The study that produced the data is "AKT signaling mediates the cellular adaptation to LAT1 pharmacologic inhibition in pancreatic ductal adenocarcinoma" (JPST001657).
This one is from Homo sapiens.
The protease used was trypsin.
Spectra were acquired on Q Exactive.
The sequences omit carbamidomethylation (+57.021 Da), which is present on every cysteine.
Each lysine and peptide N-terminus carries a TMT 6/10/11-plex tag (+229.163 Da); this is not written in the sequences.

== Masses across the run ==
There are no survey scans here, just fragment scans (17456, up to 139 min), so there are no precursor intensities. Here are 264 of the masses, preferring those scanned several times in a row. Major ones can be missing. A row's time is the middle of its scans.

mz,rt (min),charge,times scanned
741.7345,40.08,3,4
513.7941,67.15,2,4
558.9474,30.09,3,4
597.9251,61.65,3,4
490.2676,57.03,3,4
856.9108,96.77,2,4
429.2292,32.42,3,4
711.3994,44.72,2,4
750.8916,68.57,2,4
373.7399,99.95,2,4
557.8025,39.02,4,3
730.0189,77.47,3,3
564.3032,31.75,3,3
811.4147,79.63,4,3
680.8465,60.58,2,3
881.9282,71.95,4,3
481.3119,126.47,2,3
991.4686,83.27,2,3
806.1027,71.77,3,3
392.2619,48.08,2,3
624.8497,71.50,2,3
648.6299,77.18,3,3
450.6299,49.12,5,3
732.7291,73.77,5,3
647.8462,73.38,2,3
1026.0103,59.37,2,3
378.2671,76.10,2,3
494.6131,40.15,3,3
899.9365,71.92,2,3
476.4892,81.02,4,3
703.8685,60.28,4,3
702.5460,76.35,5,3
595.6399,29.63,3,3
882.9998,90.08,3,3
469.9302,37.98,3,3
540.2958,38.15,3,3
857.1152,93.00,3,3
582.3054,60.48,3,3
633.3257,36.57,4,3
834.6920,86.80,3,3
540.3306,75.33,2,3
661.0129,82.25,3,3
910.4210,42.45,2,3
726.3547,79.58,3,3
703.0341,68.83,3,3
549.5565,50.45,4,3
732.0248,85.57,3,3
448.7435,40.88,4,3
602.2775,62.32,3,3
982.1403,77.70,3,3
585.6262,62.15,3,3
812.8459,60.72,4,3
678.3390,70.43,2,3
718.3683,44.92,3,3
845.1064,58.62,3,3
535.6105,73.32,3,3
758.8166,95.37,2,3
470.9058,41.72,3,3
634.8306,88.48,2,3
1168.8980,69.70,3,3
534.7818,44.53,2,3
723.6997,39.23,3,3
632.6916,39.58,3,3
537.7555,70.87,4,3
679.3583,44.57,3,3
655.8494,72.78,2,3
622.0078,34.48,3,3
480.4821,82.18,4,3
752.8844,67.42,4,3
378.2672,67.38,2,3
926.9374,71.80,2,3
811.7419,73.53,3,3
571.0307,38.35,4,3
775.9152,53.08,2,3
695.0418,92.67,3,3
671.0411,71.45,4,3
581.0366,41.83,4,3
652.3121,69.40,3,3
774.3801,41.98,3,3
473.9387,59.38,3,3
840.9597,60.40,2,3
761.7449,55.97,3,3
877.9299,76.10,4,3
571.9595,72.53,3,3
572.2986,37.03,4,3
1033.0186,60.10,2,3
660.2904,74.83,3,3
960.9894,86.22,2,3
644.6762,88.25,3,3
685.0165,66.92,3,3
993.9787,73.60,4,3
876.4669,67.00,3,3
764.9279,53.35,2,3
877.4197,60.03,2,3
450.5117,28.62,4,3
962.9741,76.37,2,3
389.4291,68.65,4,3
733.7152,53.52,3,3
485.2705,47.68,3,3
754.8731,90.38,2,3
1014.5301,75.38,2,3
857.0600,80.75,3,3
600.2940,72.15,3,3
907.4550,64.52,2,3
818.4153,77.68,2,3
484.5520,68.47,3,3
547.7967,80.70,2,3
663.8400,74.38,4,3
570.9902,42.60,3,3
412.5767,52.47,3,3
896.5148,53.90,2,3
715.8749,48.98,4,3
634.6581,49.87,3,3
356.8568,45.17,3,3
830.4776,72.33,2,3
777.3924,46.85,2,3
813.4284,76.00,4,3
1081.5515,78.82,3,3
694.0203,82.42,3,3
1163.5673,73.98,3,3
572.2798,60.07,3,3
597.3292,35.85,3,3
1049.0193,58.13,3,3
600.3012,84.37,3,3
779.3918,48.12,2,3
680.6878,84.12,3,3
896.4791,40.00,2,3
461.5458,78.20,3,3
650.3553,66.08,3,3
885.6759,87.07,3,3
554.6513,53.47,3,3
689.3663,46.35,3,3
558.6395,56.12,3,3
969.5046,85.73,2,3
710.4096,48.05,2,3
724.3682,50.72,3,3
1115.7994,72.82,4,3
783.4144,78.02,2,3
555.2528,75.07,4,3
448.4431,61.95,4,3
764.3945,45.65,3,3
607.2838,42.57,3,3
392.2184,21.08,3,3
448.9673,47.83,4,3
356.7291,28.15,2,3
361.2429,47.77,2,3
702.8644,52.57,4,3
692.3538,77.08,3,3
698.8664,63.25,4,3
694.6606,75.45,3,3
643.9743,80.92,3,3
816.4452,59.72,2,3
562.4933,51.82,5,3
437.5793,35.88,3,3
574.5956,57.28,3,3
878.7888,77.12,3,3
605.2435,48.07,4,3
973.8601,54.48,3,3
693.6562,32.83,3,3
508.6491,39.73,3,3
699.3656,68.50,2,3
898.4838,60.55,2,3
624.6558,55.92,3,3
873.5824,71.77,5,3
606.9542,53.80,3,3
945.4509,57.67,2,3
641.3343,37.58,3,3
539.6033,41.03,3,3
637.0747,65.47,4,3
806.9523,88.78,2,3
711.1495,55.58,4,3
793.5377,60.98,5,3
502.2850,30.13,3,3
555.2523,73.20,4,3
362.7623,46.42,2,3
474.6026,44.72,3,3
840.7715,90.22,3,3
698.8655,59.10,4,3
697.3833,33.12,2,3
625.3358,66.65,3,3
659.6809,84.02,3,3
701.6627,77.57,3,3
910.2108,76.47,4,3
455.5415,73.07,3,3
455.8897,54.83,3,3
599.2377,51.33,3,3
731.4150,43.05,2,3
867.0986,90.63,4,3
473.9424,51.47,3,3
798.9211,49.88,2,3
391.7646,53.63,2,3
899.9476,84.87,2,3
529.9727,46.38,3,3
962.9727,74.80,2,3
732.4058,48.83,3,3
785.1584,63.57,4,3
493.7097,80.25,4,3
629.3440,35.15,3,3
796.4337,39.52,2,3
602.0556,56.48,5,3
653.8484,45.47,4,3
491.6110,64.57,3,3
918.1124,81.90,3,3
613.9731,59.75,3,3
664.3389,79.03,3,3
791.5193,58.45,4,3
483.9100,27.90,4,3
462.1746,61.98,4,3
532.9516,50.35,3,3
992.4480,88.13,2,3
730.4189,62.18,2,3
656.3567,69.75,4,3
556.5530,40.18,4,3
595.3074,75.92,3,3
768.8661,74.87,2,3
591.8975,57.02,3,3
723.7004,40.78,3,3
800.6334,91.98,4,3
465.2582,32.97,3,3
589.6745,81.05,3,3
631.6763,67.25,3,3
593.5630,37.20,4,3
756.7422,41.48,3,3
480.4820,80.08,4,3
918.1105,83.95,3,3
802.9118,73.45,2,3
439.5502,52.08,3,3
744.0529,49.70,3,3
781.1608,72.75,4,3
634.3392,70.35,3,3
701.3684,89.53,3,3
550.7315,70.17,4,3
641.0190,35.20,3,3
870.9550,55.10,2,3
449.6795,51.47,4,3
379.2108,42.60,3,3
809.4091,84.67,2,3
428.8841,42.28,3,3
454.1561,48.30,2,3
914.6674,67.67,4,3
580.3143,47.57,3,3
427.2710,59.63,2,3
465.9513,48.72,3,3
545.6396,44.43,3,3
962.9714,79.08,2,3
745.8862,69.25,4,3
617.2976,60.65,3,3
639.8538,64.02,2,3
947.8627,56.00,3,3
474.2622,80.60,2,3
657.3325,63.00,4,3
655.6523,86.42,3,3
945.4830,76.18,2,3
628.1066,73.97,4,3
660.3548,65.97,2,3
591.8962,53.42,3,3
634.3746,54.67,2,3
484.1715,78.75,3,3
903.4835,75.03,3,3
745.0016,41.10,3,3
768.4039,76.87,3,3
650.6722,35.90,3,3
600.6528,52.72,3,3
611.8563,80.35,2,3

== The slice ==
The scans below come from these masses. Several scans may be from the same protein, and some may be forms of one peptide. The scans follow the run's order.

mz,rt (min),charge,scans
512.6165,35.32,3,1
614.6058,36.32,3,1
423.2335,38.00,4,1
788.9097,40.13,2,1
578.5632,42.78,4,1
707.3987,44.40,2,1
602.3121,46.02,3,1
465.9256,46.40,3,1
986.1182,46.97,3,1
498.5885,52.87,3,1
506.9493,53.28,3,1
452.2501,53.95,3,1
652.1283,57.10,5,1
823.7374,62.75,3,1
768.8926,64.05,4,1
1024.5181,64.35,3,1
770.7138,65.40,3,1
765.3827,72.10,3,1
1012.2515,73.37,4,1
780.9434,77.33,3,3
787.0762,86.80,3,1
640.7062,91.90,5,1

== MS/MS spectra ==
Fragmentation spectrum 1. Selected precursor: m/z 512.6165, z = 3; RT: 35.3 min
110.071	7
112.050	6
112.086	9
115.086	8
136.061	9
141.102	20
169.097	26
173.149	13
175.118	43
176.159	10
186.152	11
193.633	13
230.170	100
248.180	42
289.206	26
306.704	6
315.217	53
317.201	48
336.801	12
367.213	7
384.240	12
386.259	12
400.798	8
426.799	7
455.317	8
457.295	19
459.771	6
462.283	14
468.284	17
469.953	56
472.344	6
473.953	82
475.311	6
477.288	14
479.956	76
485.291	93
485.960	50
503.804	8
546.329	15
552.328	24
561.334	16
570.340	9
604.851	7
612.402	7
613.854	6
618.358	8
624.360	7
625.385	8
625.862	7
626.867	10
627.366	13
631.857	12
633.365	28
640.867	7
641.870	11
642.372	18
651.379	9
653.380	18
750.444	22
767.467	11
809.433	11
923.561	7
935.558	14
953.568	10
Leading candidate: SPAPASS(ph)PKR
Confidence in the match: leaning, 80%
Could also be: SPAPAS(ph)SPKR (doubtful, 20%)
Assignments under the best match:
112.09 imm. R-NH3
175.12 y1
230.17 tag ion
289.21 a1
306.70 y3-NH3(2+)
315.22 y3(2+)
317.20 b1
386.26 a2
457.30 a3
477.29 y7-H3PO4(2+)
479.96 p-H3PO4(3+)
485.29 b3
561.33 y9-H3PO4(2+)
612.40 y3-NH3
625.39 a5
653.38 b5
809.43 b7-H3PO4
953.57 y7-H3PO4

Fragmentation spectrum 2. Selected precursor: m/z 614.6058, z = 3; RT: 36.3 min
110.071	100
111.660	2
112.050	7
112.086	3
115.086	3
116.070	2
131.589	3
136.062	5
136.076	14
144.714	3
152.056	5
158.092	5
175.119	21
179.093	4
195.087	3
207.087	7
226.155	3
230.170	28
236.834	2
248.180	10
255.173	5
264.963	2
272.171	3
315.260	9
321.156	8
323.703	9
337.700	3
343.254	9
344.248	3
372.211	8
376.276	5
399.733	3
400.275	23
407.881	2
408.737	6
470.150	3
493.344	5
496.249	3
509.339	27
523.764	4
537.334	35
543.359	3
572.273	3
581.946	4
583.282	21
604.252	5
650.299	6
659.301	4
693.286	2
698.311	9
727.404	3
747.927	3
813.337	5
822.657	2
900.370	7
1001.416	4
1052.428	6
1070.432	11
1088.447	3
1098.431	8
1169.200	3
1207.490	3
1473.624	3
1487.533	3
Leading candidate: IGHHS(ph)TSDDSSAYR
Confidence in the match: confident, 99%
Assignments:
110.07 imm. H
112.09 imm. R-NH3
136.08 imm. Y
158.09 y1-NH3
175.12 y1
195.09 int GH
230.17 tag ion
315.26 a1
321.16 y2-NH3
337.70 b4(2+)
343.25 b1
372.21 b5-H3PO4(2+)
400.28 b2
496.25 y4
509.34 a3
523.76 b8-H3PO4(2+)
537.33 b3
581.95 p-H3PO4(3+)
583.28 y5
604.25 y11-H3PO4(2+)
698.31 y6
813.34 y7
900.37 y8
1001.42 y9
1070.43 y10-H3PO4
1207.49 y11-H3PO4

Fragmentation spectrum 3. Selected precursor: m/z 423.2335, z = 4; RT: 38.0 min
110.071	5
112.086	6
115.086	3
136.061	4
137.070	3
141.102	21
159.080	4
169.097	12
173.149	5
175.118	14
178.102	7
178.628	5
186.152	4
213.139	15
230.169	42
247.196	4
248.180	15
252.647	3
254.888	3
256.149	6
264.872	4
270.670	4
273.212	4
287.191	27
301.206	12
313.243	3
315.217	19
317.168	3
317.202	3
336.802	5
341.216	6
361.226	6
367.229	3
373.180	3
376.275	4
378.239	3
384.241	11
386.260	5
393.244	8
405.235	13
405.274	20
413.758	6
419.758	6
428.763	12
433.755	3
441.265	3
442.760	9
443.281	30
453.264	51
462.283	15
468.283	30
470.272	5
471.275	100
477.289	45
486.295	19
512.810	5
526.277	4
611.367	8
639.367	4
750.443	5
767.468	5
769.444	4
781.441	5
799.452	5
Leading candidate: GPSPAPASS(ph)PKR
Confidence in the match: leaning, 75%
Could also be: GPSPAPAS(ph)SPKR (doubtful, 25%)
Assignments under the best match:
112.09 imm. R-NH3
141.10 int PA-CO
169.10 int PA
175.12 y1
230.17 tag ion
287.19 b1
315.22 y3(2+)
384.24 b2
393.24 y5-H3PO4(2+)
428.76 y6-H3PO4(2+)
443.28 a3
453.26 b3-H2O
471.28 b3
477.29 y7-H3PO4(2+)
512.81 y8-H3PO4(2+)
526.28 y7(2+)
611.37 a5
639.37 b5

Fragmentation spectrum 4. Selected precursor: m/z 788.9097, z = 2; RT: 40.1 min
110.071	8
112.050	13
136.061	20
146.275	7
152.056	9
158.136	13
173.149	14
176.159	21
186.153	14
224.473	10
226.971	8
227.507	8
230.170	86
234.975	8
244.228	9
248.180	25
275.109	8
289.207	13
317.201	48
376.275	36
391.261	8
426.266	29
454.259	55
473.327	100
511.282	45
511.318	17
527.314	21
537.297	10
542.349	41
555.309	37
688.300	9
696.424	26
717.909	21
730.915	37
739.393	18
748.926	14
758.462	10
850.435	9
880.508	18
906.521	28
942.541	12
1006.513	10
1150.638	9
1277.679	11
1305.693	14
Leading candidate: SHTPSPTS(ph)PK
Confidence in the match: fairly confident, 90%
Assignments:
110.07 imm. H
230.17 tag ion
289.21 a1
317.20 b1
376.28 y1
426.27 a2
454.26 b2
473.33 y2
527.31 a3
537.30 b3-H2O
542.35 y3-H3PO4
555.31 b3
739.39 b5
1006.51 b8-H3PO4

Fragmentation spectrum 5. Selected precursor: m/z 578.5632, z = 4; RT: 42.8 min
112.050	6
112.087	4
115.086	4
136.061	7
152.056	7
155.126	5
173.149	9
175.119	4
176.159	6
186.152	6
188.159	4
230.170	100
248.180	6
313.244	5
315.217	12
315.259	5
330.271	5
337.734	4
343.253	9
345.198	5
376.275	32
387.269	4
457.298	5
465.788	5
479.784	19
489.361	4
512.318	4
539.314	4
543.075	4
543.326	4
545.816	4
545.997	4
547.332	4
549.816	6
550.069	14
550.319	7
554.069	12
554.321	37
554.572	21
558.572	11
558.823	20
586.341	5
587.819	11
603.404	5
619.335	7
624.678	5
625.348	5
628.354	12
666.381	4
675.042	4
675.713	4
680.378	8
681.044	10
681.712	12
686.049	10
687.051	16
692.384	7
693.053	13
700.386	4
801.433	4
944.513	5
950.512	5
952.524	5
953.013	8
Leading candidate: INENEKS(ph)PSQNRK
Confidence in the match: fairly confident, 95%
Assignments:
112.09 imm. R-NH3
230.17 tag ion
315.26 a1
343.25 b1
376.28 y1
457.30 b2
479.78 y6(2+)
554.07 p-H3PO4(4+)
586.34 b3
628.35 b7-H3PO4(2+)
700.39 b4

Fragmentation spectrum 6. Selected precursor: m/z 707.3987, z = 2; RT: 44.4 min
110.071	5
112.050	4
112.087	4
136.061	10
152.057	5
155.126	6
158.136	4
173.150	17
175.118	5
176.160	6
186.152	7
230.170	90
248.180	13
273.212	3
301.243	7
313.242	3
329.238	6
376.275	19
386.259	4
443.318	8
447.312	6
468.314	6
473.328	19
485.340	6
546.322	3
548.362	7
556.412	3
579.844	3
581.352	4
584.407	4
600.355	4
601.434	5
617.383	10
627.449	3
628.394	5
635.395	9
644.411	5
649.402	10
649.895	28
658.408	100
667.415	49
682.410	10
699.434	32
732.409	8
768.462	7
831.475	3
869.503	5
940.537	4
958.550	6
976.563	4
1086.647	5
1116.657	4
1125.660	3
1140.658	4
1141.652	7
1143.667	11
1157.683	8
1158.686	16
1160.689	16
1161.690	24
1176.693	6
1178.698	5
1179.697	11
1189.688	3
Leading candidate: VRVDS(ph)TAK
Confidence in the match: confident, 98%
Assignments:
112.09 imm. R-NH3
230.17 tag ion
301.24 a1
329.24 b1
376.28 y1
447.31 y2
468.31 b2-NH3
485.34 b2
548.36 y3
556.41 a3
584.41 b3
617.38 y4-H3PO4
658.41 p-H3PO4(2+)
682.41 b4-NH3
699.43 b4
732.41 y5-H3PO4
768.46 b5-H3PO4
831.48 y6-H3PO4
869.50 b6-H3PO4
940.54 b7-H3PO4

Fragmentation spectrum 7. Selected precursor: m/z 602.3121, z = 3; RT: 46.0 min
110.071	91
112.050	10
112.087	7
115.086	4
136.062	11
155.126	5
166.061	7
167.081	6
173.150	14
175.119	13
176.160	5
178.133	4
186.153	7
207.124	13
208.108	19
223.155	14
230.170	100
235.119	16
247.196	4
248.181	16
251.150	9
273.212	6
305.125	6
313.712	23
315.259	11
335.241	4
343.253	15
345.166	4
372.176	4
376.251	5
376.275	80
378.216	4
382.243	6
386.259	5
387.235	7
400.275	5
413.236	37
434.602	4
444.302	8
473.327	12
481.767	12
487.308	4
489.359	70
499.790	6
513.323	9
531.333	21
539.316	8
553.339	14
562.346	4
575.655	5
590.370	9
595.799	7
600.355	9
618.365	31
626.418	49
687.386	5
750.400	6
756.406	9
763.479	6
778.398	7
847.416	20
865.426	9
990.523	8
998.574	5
Leading candidate: LTSSCS(ph)PHHIK
Confidence in the match: confident, 99%
Assignments:
110.07 imm. H
207.12 int PH-CO
223.16 int HI-CO
230.17 tag ion
235.12 int PH
251.15 int HI
313.71 y3(2+)
315.26 a1
343.25 b1
372.18 int PHH
376.28 y1
382.24 y4(2+)
444.30 b2
489.36 y2
513.32 b3-H2O
531.33 b3
590.37 a4
600.36 b4-H2O
618.37 b4
626.42 y3
750.40 a5
763.48 y4
778.40 b5
847.42 b6-H3PO4

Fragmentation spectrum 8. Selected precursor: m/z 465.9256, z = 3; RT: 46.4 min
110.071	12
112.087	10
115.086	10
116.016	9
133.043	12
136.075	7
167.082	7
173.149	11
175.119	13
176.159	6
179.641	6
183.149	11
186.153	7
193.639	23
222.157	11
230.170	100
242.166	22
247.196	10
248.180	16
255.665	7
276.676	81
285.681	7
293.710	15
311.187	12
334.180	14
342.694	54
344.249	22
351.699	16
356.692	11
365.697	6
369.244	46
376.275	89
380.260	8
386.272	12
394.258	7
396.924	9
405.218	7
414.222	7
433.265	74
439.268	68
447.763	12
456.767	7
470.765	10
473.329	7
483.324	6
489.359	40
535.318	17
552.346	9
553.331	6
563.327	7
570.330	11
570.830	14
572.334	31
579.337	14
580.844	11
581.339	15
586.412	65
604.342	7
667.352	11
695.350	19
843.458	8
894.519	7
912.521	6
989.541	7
Leading candidate: RPS(ph)CPLK
Confidence in the match: confident, 99%
Assignments:
112.09 imm. R-NH3
133.04 imm. C(cam)
193.64 b1(2+)
230.17 tag ion
242.17 b2(2+)
276.68 b3-H3PO4(2+)
293.71 y3(2+)
356.69 b4-H3PO4(2+)
376.28 y1
386.27 b1
405.22 b5-H3PO4(2+)
433.27 p-H3PO4(3+)
456.77 y6-H3PO4(2+)
483.32 b2
489.36 y2
552.35 b3-H3PO4
586.41 y3
912.52 y6-H3PO4

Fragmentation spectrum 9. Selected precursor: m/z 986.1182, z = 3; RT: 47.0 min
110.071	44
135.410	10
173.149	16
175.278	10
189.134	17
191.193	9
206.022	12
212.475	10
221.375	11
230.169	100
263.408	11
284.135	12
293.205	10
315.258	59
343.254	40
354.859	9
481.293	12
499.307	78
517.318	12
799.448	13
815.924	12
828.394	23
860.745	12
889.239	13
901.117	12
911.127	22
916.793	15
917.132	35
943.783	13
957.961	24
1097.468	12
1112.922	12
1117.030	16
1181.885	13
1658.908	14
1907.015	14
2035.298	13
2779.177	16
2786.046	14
Leading candidate: no reliable match

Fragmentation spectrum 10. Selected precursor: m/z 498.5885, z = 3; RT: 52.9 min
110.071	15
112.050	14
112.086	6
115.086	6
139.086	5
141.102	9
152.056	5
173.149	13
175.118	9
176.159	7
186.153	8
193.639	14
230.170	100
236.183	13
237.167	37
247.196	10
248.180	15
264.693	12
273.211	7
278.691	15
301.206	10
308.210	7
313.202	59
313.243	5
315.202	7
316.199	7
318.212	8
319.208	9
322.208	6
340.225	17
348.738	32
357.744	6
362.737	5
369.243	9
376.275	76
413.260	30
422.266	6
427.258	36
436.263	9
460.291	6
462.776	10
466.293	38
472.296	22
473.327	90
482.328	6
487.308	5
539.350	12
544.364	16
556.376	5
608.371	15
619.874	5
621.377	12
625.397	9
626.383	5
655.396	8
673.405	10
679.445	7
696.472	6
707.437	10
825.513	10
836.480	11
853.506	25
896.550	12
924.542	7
Leading candidate: unknown

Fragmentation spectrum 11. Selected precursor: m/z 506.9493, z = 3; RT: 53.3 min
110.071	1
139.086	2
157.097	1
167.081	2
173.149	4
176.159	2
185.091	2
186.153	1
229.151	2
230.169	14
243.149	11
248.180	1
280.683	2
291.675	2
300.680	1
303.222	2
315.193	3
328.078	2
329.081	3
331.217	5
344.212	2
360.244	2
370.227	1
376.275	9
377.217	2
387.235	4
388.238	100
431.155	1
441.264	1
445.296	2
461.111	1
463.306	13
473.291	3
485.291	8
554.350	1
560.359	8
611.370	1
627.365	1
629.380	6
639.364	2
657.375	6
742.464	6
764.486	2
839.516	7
Leading candidate: TGPPPIS(ph)PSK
Confidence in the match: confident, 99%
Assignments:
157.10 int PS-CO
167.08 int PS-H2O
185.09 int PS
230.17 tag ion
280.68 y3(2+)
303.22 a1
315.19 y4-H3PO4(2+)
331.22 b1
360.24 a2
370.23 b2-H2O
376.28 y1
388.24 b2
445.30 y2-H2O
463.31 y2
485.29 b3
560.36 y3
629.38 y4-H3PO4
742.46 y5-H3PO4
839.52 y6-H3PO4

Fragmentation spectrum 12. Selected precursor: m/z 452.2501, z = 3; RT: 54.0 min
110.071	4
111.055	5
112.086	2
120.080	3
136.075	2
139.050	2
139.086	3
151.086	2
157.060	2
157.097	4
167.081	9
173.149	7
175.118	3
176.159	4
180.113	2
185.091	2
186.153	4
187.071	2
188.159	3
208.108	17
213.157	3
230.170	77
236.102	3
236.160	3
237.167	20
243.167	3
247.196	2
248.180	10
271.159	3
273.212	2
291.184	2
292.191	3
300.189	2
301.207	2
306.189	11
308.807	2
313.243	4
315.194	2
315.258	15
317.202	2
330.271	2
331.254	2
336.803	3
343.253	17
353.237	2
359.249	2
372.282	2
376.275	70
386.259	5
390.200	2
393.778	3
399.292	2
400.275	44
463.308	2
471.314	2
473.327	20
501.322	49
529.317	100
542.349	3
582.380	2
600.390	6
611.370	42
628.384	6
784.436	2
Leading candidate: IGEVSS(ph)PK
Confidence in the match: leaning, 65%
Could also be: IGEVS(ph)SPK (doubtful, 30%)
Assignments under the best match:
187.07 int GE
230.17 tag ion
237.17 y2(2+)
315.19 y4-H3PO4(2+)
315.26 a1
343.25 b1
359.25 y1-NH3
372.28 a2
376.28 y1
400.28 b2
473.33 y2
501.32 a3
529.32 b3
542.35 y3-H3PO4
600.39 a4
628.38 b4
784.44 b6-H3PO4

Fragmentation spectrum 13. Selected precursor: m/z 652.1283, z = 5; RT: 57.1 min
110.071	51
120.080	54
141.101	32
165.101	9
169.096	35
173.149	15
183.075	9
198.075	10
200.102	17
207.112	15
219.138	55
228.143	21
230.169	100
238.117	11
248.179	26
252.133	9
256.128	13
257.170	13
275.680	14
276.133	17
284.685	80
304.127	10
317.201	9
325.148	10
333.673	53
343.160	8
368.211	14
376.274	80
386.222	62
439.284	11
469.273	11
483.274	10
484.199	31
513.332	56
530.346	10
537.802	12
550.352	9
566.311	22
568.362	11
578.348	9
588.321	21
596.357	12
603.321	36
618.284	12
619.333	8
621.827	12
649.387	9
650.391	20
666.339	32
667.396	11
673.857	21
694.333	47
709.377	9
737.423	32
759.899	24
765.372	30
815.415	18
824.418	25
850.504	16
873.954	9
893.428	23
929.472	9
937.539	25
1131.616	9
Leading candidate: SS(ph)PIAQPASSFQVETASQGHSISHHK
Confidence in the match: confident, 98%
Assignments:
110.07 imm. H
120.08 imm. F
141.10 int PA-CO
169.10 int PA
200.10 int AQ
230.17 tag ion
238.12 int PAS-H2O
256.13 int PAS
257.17 y2(2+)
276.13 int FQ
317.20 b1
343.16 int PASS
376.27 y1
386.22 b2-H3PO4
469.27 y6(2+)
483.27 b3-H3PO4
484.20 b2
513.33 y2
537.80 y7(2+)
566.31 y8(2+)
596.36 b4-H3PO4
618.28 int PASSFQ
621.83 y9-NH3(2+)
650.39 y3
666.34 a4
667.40 b5-H3PO4
673.86 y10(2+)
694.33 b4
709.38 y11(2+)
737.42 y4
759.90 y12(2+)
765.37 b5
815.42 y13-H2O(2+)
824.42 y13(2+)
850.50 y5
873.95 y14(2+)
893.43 b6
929.47 y15-NH3(2+)
937.54 y6
1131.62 y8

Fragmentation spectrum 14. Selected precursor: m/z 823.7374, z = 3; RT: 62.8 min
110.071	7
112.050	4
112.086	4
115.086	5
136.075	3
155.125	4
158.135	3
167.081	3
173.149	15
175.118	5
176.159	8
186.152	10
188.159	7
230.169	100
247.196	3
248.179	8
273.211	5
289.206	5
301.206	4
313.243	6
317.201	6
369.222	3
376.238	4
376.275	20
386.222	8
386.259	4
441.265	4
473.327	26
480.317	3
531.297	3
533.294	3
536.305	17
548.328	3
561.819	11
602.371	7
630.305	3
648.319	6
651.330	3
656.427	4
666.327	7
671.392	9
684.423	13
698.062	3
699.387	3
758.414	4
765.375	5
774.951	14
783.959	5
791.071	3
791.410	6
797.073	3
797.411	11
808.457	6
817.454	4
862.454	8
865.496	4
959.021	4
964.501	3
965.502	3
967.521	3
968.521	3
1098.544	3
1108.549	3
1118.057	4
Leading candidate: SS(ph)FDGASLASDKNDCK
Confidence in the match: tentative, 60%
Could also be: SSFDGAS(ph)LASDKNDCK (doubtful, 25%); SSFDGASLAS(ph)DKNDCK (doubtful, 15%)
Assignments under the best match:
230.17 tag ion
289.21 a1
317.20 b1
376.28 y1
386.22 b2-H3PO4
533.29 b3-H3PO4
536.31 y2
561.82 y5(2+)
648.32 b4-H3PO4
651.33 y3
765.38 y4
791.07 p-H3PO4(3+)
791.41 p-H3PO4(3+) M+1
862.45 y12(2+)

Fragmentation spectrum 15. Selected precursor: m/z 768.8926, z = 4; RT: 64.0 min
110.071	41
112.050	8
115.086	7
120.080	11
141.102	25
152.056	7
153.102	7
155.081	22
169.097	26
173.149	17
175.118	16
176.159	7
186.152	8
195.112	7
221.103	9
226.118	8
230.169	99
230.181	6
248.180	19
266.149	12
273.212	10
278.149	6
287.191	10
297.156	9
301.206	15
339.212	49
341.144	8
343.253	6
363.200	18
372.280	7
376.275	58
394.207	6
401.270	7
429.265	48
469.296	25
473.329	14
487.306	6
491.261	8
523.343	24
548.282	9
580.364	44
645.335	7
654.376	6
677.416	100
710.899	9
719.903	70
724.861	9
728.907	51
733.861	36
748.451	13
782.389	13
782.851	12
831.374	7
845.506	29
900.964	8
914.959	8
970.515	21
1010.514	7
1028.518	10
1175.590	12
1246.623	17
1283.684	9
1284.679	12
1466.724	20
Leading candidate: AQPQDSATFAHT(ph)PPPAQATPAPGFK selected as M+1
Confidence in the match: confident, 98%
Assignments:
110.07 imm. H
120.08 imm. F
141.10 int PA-CO
155.08 int PG
169.10 int PA
195.11 int PP
226.12 int QP
230.17 tag ion
266.15 int PPA
273.21 a1
297.16 int PAQ
301.21 b1
339.21 y4(2+)
341.14 int PQD
363.20 int PPPA
376.28 y1
394.21 int PPAQ
401.27 a2
429.27 b2
491.26 int PPPAQ
523.34 y2
580.36 y3
654.38 b4
677.42 y4
733.86 b12-H3PO4(2+)
748.45 y5
782.39 b13-H3PO4(2+)
782.85 b12(2+)
831.37 b13(2+)
845.51 y6
914.96 b16-H3PO4(2+)
1010.51 b8-H2O
1028.52 b8
1175.59 b9
1246.62 b10
1466.72 b12-H3PO4

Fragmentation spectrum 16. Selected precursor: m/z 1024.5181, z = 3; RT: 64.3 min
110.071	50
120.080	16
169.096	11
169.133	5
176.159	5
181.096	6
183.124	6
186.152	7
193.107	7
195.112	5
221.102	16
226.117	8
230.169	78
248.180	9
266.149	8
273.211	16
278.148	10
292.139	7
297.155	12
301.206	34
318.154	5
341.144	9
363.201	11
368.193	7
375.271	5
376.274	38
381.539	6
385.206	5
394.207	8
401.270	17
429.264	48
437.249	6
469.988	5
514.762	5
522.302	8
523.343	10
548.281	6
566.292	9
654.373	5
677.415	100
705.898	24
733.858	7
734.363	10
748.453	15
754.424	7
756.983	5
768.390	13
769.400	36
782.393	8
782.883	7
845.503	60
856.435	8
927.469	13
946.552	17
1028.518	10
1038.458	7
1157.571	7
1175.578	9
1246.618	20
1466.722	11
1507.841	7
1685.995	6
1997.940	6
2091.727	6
Leading candidate: AQPQDSATFAHT(ph)PPPAQATPAPGFK
Confidence in the match: confident, 99%
Assignments:
110.07 imm. H
120.08 imm. F
169.10 int PA
195.11 int PP
226.12 int QP
230.17 tag ion
266.15 int PPA
273.21 a1
297.16 int PAQ
301.21 b1
341.14 int PQD
363.20 int PPPA
368.19 int PAQA
376.27 y1
394.21 int PPAQ
401.27 a2
429.26 b2
523.34 y2
566.29 int PPAQAT
654.37 b4
677.42 y4
705.90 y12(2+)
733.86 b12-H3PO4(2+)
734.36 b12-H3PO4(2+) M+1
748.45 y5
754.42 y13(2+)
769.40 b5
782.39 b13-H3PO4(2+)
845.50 y6
856.44 b6
927.47 b7
946.55 y7
1028.52 b8
1157.57 b9-H2O
1175.58 b9
1246.62 b10
1466.72 b12-H3PO4
1507.84 y13

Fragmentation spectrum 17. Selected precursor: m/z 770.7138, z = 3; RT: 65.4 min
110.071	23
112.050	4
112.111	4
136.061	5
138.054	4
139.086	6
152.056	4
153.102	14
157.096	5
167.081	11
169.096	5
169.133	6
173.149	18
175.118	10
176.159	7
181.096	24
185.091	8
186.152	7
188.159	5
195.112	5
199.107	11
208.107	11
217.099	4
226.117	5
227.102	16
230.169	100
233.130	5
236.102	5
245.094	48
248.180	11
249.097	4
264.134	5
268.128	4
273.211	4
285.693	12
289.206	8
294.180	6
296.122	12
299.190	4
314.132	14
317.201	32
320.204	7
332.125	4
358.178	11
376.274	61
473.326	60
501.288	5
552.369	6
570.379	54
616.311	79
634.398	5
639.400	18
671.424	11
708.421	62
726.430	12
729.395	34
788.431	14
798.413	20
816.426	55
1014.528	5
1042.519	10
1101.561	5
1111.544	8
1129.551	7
Leading candidate: SPSDLSPESPM(ox)LSS(ph)PPK
Confidence in the match: confident, 98%
Assignments:
157.10 int PS-CO
167.08 int PS-H2O
185.09 int PS
195.11 int PP
199.11 int PE-CO
217.10 int PM(ox)-CO
227.10 int PE
230.17 tag ion
245.09 int PM(ox)
285.69 y3(2+)
289.21 a1
296.12 int SPE-H2O
314.13 int SPE
317.20 b1
320.20 y4-H3PO4(2+)
332.13 int SPM(ox)
358.18 int PM(ox)L
376.27 y1
473.33 y2
501.29 b3
552.37 y3-H2O
570.38 y3
616.31 b4
639.40 y4-H3PO4
726.43 y5-H3PO4
729.40 b5
788.43 a6
798.41 b6-H2O
816.43 b6
1014.53 a8
1042.52 b8
1101.56 a9
1111.54 b9-H2O
1129.55 b9

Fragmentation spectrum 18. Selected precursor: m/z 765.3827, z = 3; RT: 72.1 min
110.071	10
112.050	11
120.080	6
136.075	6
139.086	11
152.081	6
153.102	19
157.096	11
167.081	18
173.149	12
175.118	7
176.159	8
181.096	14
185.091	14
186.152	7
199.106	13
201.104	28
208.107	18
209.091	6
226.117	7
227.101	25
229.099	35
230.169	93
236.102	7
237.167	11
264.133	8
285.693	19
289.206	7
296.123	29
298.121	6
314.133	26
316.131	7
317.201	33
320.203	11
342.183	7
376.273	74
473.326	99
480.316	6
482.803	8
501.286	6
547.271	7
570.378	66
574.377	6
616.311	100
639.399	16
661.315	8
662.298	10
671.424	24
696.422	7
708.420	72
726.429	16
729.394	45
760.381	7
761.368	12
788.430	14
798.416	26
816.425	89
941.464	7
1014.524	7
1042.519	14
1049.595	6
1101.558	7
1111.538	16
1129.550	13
Compared with scan 17, this peptide measures about 15.99 Da lighter. The peaks in common include that scan's b5, b6, b8, b9, y1, y2, y3 and y3(2+).
Leading candidate: SPSDLSPESPMLSS(ph)PPK
Confidence in the match: confident, 98%
Assignments:
157.10 int PS-CO
167.08 int PS-H2O
185.09 int PS
199.11 int PE-CO
201.10 int PM-CO
209.09 int PE-H2O
227.10 int PE
229.10 int PM
230.17 tag ion
237.17 y2(2+)
285.69 y3(2+)
289.21 a1
296.12 int SPE-H2O
298.12 int SPM-H2O
314.13 int SPE
316.13 int SPM
317.20 b1
320.20 y4-H3PO4(2+)
342.18 int PML
376.27 y1
473.33 y2
501.29 b3
570.38 y3
616.31 b4
639.40 y4-H3PO4
726.43 y5-H3PO4
729.39 b5
788.43 a6
798.42 b6-H2O
816.43 b6
1014.52 a8
1042.52 b8
1101.56 a9
1111.54 b9-H2O
1129.55 b9

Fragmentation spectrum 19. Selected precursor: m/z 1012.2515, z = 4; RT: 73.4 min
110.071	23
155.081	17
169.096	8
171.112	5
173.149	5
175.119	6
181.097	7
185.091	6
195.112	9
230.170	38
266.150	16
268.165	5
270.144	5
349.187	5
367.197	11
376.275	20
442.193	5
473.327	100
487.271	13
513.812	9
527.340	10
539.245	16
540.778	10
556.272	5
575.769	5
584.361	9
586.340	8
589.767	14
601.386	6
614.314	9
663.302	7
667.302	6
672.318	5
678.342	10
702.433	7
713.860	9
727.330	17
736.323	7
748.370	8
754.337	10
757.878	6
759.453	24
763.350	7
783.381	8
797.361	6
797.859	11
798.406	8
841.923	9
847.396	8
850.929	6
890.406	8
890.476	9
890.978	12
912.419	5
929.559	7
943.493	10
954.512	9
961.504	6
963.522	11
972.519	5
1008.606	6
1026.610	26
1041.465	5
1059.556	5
Leading candidate: TSS(ph)VVEEHFQASVSPTEAAPPATGDQSPGLGTQPK
Confidence in the match: tentative, 40%
Could also be: TS(ph)SVVEEHFQASVSPTEAAPPATGDQSPGLGTQPK (doubtful, 35%); T(ph)SSVVEEHFQASVSPTEAAPPATGDQSPGLGTQPK (doubtful, 25%)
Assignments under the best match:
110.07 imm. H
155.08 int PG
169.10 int AP
171.11 int GL
185.09 int SP
195.11 int PP
230.17 tag ion
266.15 int APP
268.17 int PGL
270.14 int PAT
367.20 int PPAT
376.28 y1
442.19 int PATGD
473.33 y2
487.27 b3-H3PO4
513.81 y8(2+)
539.25 int PPATGD
540.78 b8-H3PO4(2+)
584.36 y3-NH3
586.34 b4-H3PO4
589.77 b8(2+)
601.39 y3
614.31 b9-H3PO4(2+)
663.30 b9(2+)
678.34 b10-H3PO4(2+)
702.43 y4
713.86 b11-H3PO4(2+)
727.33 b10(2+)
754.34 b11-NH3(2+)
759.45 y5
783.38 b5
797.36 b12-H2O(2+)
797.86 b12-NH3(2+)
890.41 b14-H2O(2+)
890.48 y16(2+)
890.98 y16(2+) M+1
912.42 b6
929.56 y7
943.49 b7-H3PO4
961.50 y18(2+)
1008.61 y8-H2O
1026.61 y8
1041.47 b7

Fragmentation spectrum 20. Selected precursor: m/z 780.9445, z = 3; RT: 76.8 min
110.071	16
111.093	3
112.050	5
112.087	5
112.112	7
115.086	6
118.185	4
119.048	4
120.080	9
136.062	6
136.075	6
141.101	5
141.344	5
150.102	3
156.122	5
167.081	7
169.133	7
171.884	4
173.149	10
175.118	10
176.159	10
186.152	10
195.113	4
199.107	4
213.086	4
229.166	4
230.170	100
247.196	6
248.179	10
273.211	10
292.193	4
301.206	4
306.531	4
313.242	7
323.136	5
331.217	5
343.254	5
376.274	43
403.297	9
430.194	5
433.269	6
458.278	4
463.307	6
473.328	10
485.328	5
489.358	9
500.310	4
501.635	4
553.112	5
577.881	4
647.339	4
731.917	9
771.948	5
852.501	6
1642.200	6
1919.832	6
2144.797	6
Leading candidate: unassigned

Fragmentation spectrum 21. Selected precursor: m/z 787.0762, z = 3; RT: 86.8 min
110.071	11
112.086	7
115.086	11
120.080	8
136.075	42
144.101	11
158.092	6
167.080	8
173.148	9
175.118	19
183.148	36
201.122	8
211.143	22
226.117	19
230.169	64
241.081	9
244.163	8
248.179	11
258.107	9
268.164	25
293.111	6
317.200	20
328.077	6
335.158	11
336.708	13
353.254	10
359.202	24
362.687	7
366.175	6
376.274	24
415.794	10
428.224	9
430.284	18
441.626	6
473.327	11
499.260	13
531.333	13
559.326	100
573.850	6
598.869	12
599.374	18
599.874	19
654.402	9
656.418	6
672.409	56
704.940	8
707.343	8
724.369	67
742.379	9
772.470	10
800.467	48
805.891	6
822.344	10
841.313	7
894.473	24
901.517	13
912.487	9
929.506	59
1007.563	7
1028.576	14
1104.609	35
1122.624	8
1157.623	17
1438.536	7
Leading candidate: SLELQEVEPLGLPQAS(ph)PSR
Confidence in the match: confident, 98%
Assignments:
112.09 imm. R-NH3
158.09 y1-NH3
175.12 y1
183.15 int PL-CO
211.14 int PL
226.12 int PQ
230.17 tag ion
258.11 int QE
268.16 int PLG
317.20 b1
359.20 y3
362.69 y7-H3PO4(2+)
428.22 y4-H3PO4
430.28 b2
499.26 y5-H3PO4
531.33 a3
559.33 b3
654.40 b4-H2O
672.41 b4
707.34 y13-NH3(2+)
724.37 y7-H3PO4
772.47 a5
800.47 b5
822.34 y7
894.47 y9-H3PO4
901.52 a6
912.49 b6-NH3
929.51 b6
1007.56 y10-H3PO4
1028.58 b7
1104.61 y11-H3PO4
1157.62 b8

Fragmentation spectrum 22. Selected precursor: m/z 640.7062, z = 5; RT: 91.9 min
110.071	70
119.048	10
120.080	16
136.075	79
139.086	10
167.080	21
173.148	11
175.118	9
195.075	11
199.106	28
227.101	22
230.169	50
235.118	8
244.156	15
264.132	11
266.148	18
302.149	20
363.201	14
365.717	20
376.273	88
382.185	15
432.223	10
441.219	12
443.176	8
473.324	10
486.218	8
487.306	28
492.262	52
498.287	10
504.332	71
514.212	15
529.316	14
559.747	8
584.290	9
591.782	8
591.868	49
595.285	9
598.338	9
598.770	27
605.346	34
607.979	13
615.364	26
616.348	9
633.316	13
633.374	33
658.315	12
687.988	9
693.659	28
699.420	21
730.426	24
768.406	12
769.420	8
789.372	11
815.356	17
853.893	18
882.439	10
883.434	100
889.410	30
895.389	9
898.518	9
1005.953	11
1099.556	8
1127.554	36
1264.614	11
Leading candidate: FDIYDPFHPTDEAYS(ph)PPPAPEQK
Confidence in the match: fairly confident, 85%
Could also be: FDIYDPFHPTDEAY(ph)SPPPAPEQK (doubtful, 15%)
Assignments under the best match:
110.07 imm. H
120.08 imm. F
136.08 imm. Y
199.11 int PT
227.10 int PE
230.17 tag ion
235.12 int HP
244.16 y2-NH3(2+)
266.15 int PPA
363.20 int PPPA
365.72 y4(2+)
376.27 y1
382.19 int PFH
443.18 int PTDE
487.31 y2-NH3
492.26 b2
498.29 y7(2+)
504.33 y2
514.21 int PTDEA
605.35 b3
615.36 y3-H2O
616.35 y3-NH3
633.37 y3
730.43 y4
768.41 b4
789.37 b11(2+)
853.89 b12(2+)
883.43 b5
889.41 b13(2+)
898.52 y6
1099.56 a7
1127.55 b7
1264.61 b8

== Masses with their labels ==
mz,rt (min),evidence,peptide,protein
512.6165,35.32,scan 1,SPAPASS(ph)PKR (site uncertain),SCAF1
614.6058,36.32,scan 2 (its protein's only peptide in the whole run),IGHHS(ph)TSDDSSAYR,BCKDHA (rests on one peptide)
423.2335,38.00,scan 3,GPSPAPASS(ph)PKR (site uncertain),SCAF1
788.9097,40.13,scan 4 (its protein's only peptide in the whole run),SHTPSPTS(ph)PK,CAP2 (rests on one peptide)
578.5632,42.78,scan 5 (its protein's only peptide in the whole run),INENEKS(ph)PSQNRK,FZR1 (rests on one peptide)
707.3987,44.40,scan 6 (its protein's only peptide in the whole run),VRVDS(ph)TAK,CCT2 (rests on one peptide)
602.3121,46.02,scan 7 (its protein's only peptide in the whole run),LTSSCS(ph)PHHIK,ASH1L (rests on one peptide)
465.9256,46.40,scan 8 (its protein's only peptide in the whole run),RPS(ph)CPLK,RASSF4 (rests on one peptide)
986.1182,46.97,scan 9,unknown,-
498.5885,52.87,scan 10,unknown,-
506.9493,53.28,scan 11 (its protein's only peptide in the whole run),TGPPPIS(ph)PSK,VGLL4 (rests on one peptide)
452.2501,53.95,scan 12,IGEVSS(ph)PK (site uncertain),RFC1
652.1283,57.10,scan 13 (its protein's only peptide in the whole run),SS(ph)PIAQPASSFQVETASQGHSISHHK,XRN1 (rests on one peptide)
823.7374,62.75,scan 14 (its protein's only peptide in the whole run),SS(ph)FDGASLASDKNDCK (site uncertain),GRAMD2B (rests on one peptide)
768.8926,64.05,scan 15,AQPQDSATFAHT(ph)PPPAQATPAPGFK selected as M+1,SETD1B
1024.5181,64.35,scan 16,AQPQDSATFAHT(ph)PPPAQATPAPGFK,SETD1B
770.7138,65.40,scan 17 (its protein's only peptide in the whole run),SPSDLSPESPM(ox)LSS(ph)PPK,STMN3 (rests on one peptide)
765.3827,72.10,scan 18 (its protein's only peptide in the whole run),SPSDLSPESPMLSS(ph)PPK,STMN3 (rests on one peptide)
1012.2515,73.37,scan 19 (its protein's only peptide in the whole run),TSS(ph)VVEEHFQASVSPTEAAPPATGDQSPGLGTQPK (site uncertain),ZZEF1 (rests on one peptide)
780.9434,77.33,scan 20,unknown,-
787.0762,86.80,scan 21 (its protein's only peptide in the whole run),SLELQEVEPLGLPQAS(ph)PSR,EDC4 (rests on one peptide)
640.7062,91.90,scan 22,FDIYDPFHPTDEAYS(ph)PPPAPEQK (site uncertain),SCAF1

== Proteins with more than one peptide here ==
- Scans 1, 3 and 22: 3 peptides of Splicing factor, arginine/serine-rich 19 (SCAF1, Q9H7N4). These scans cover residues 225-247 and 717-728 of its 1312 residues.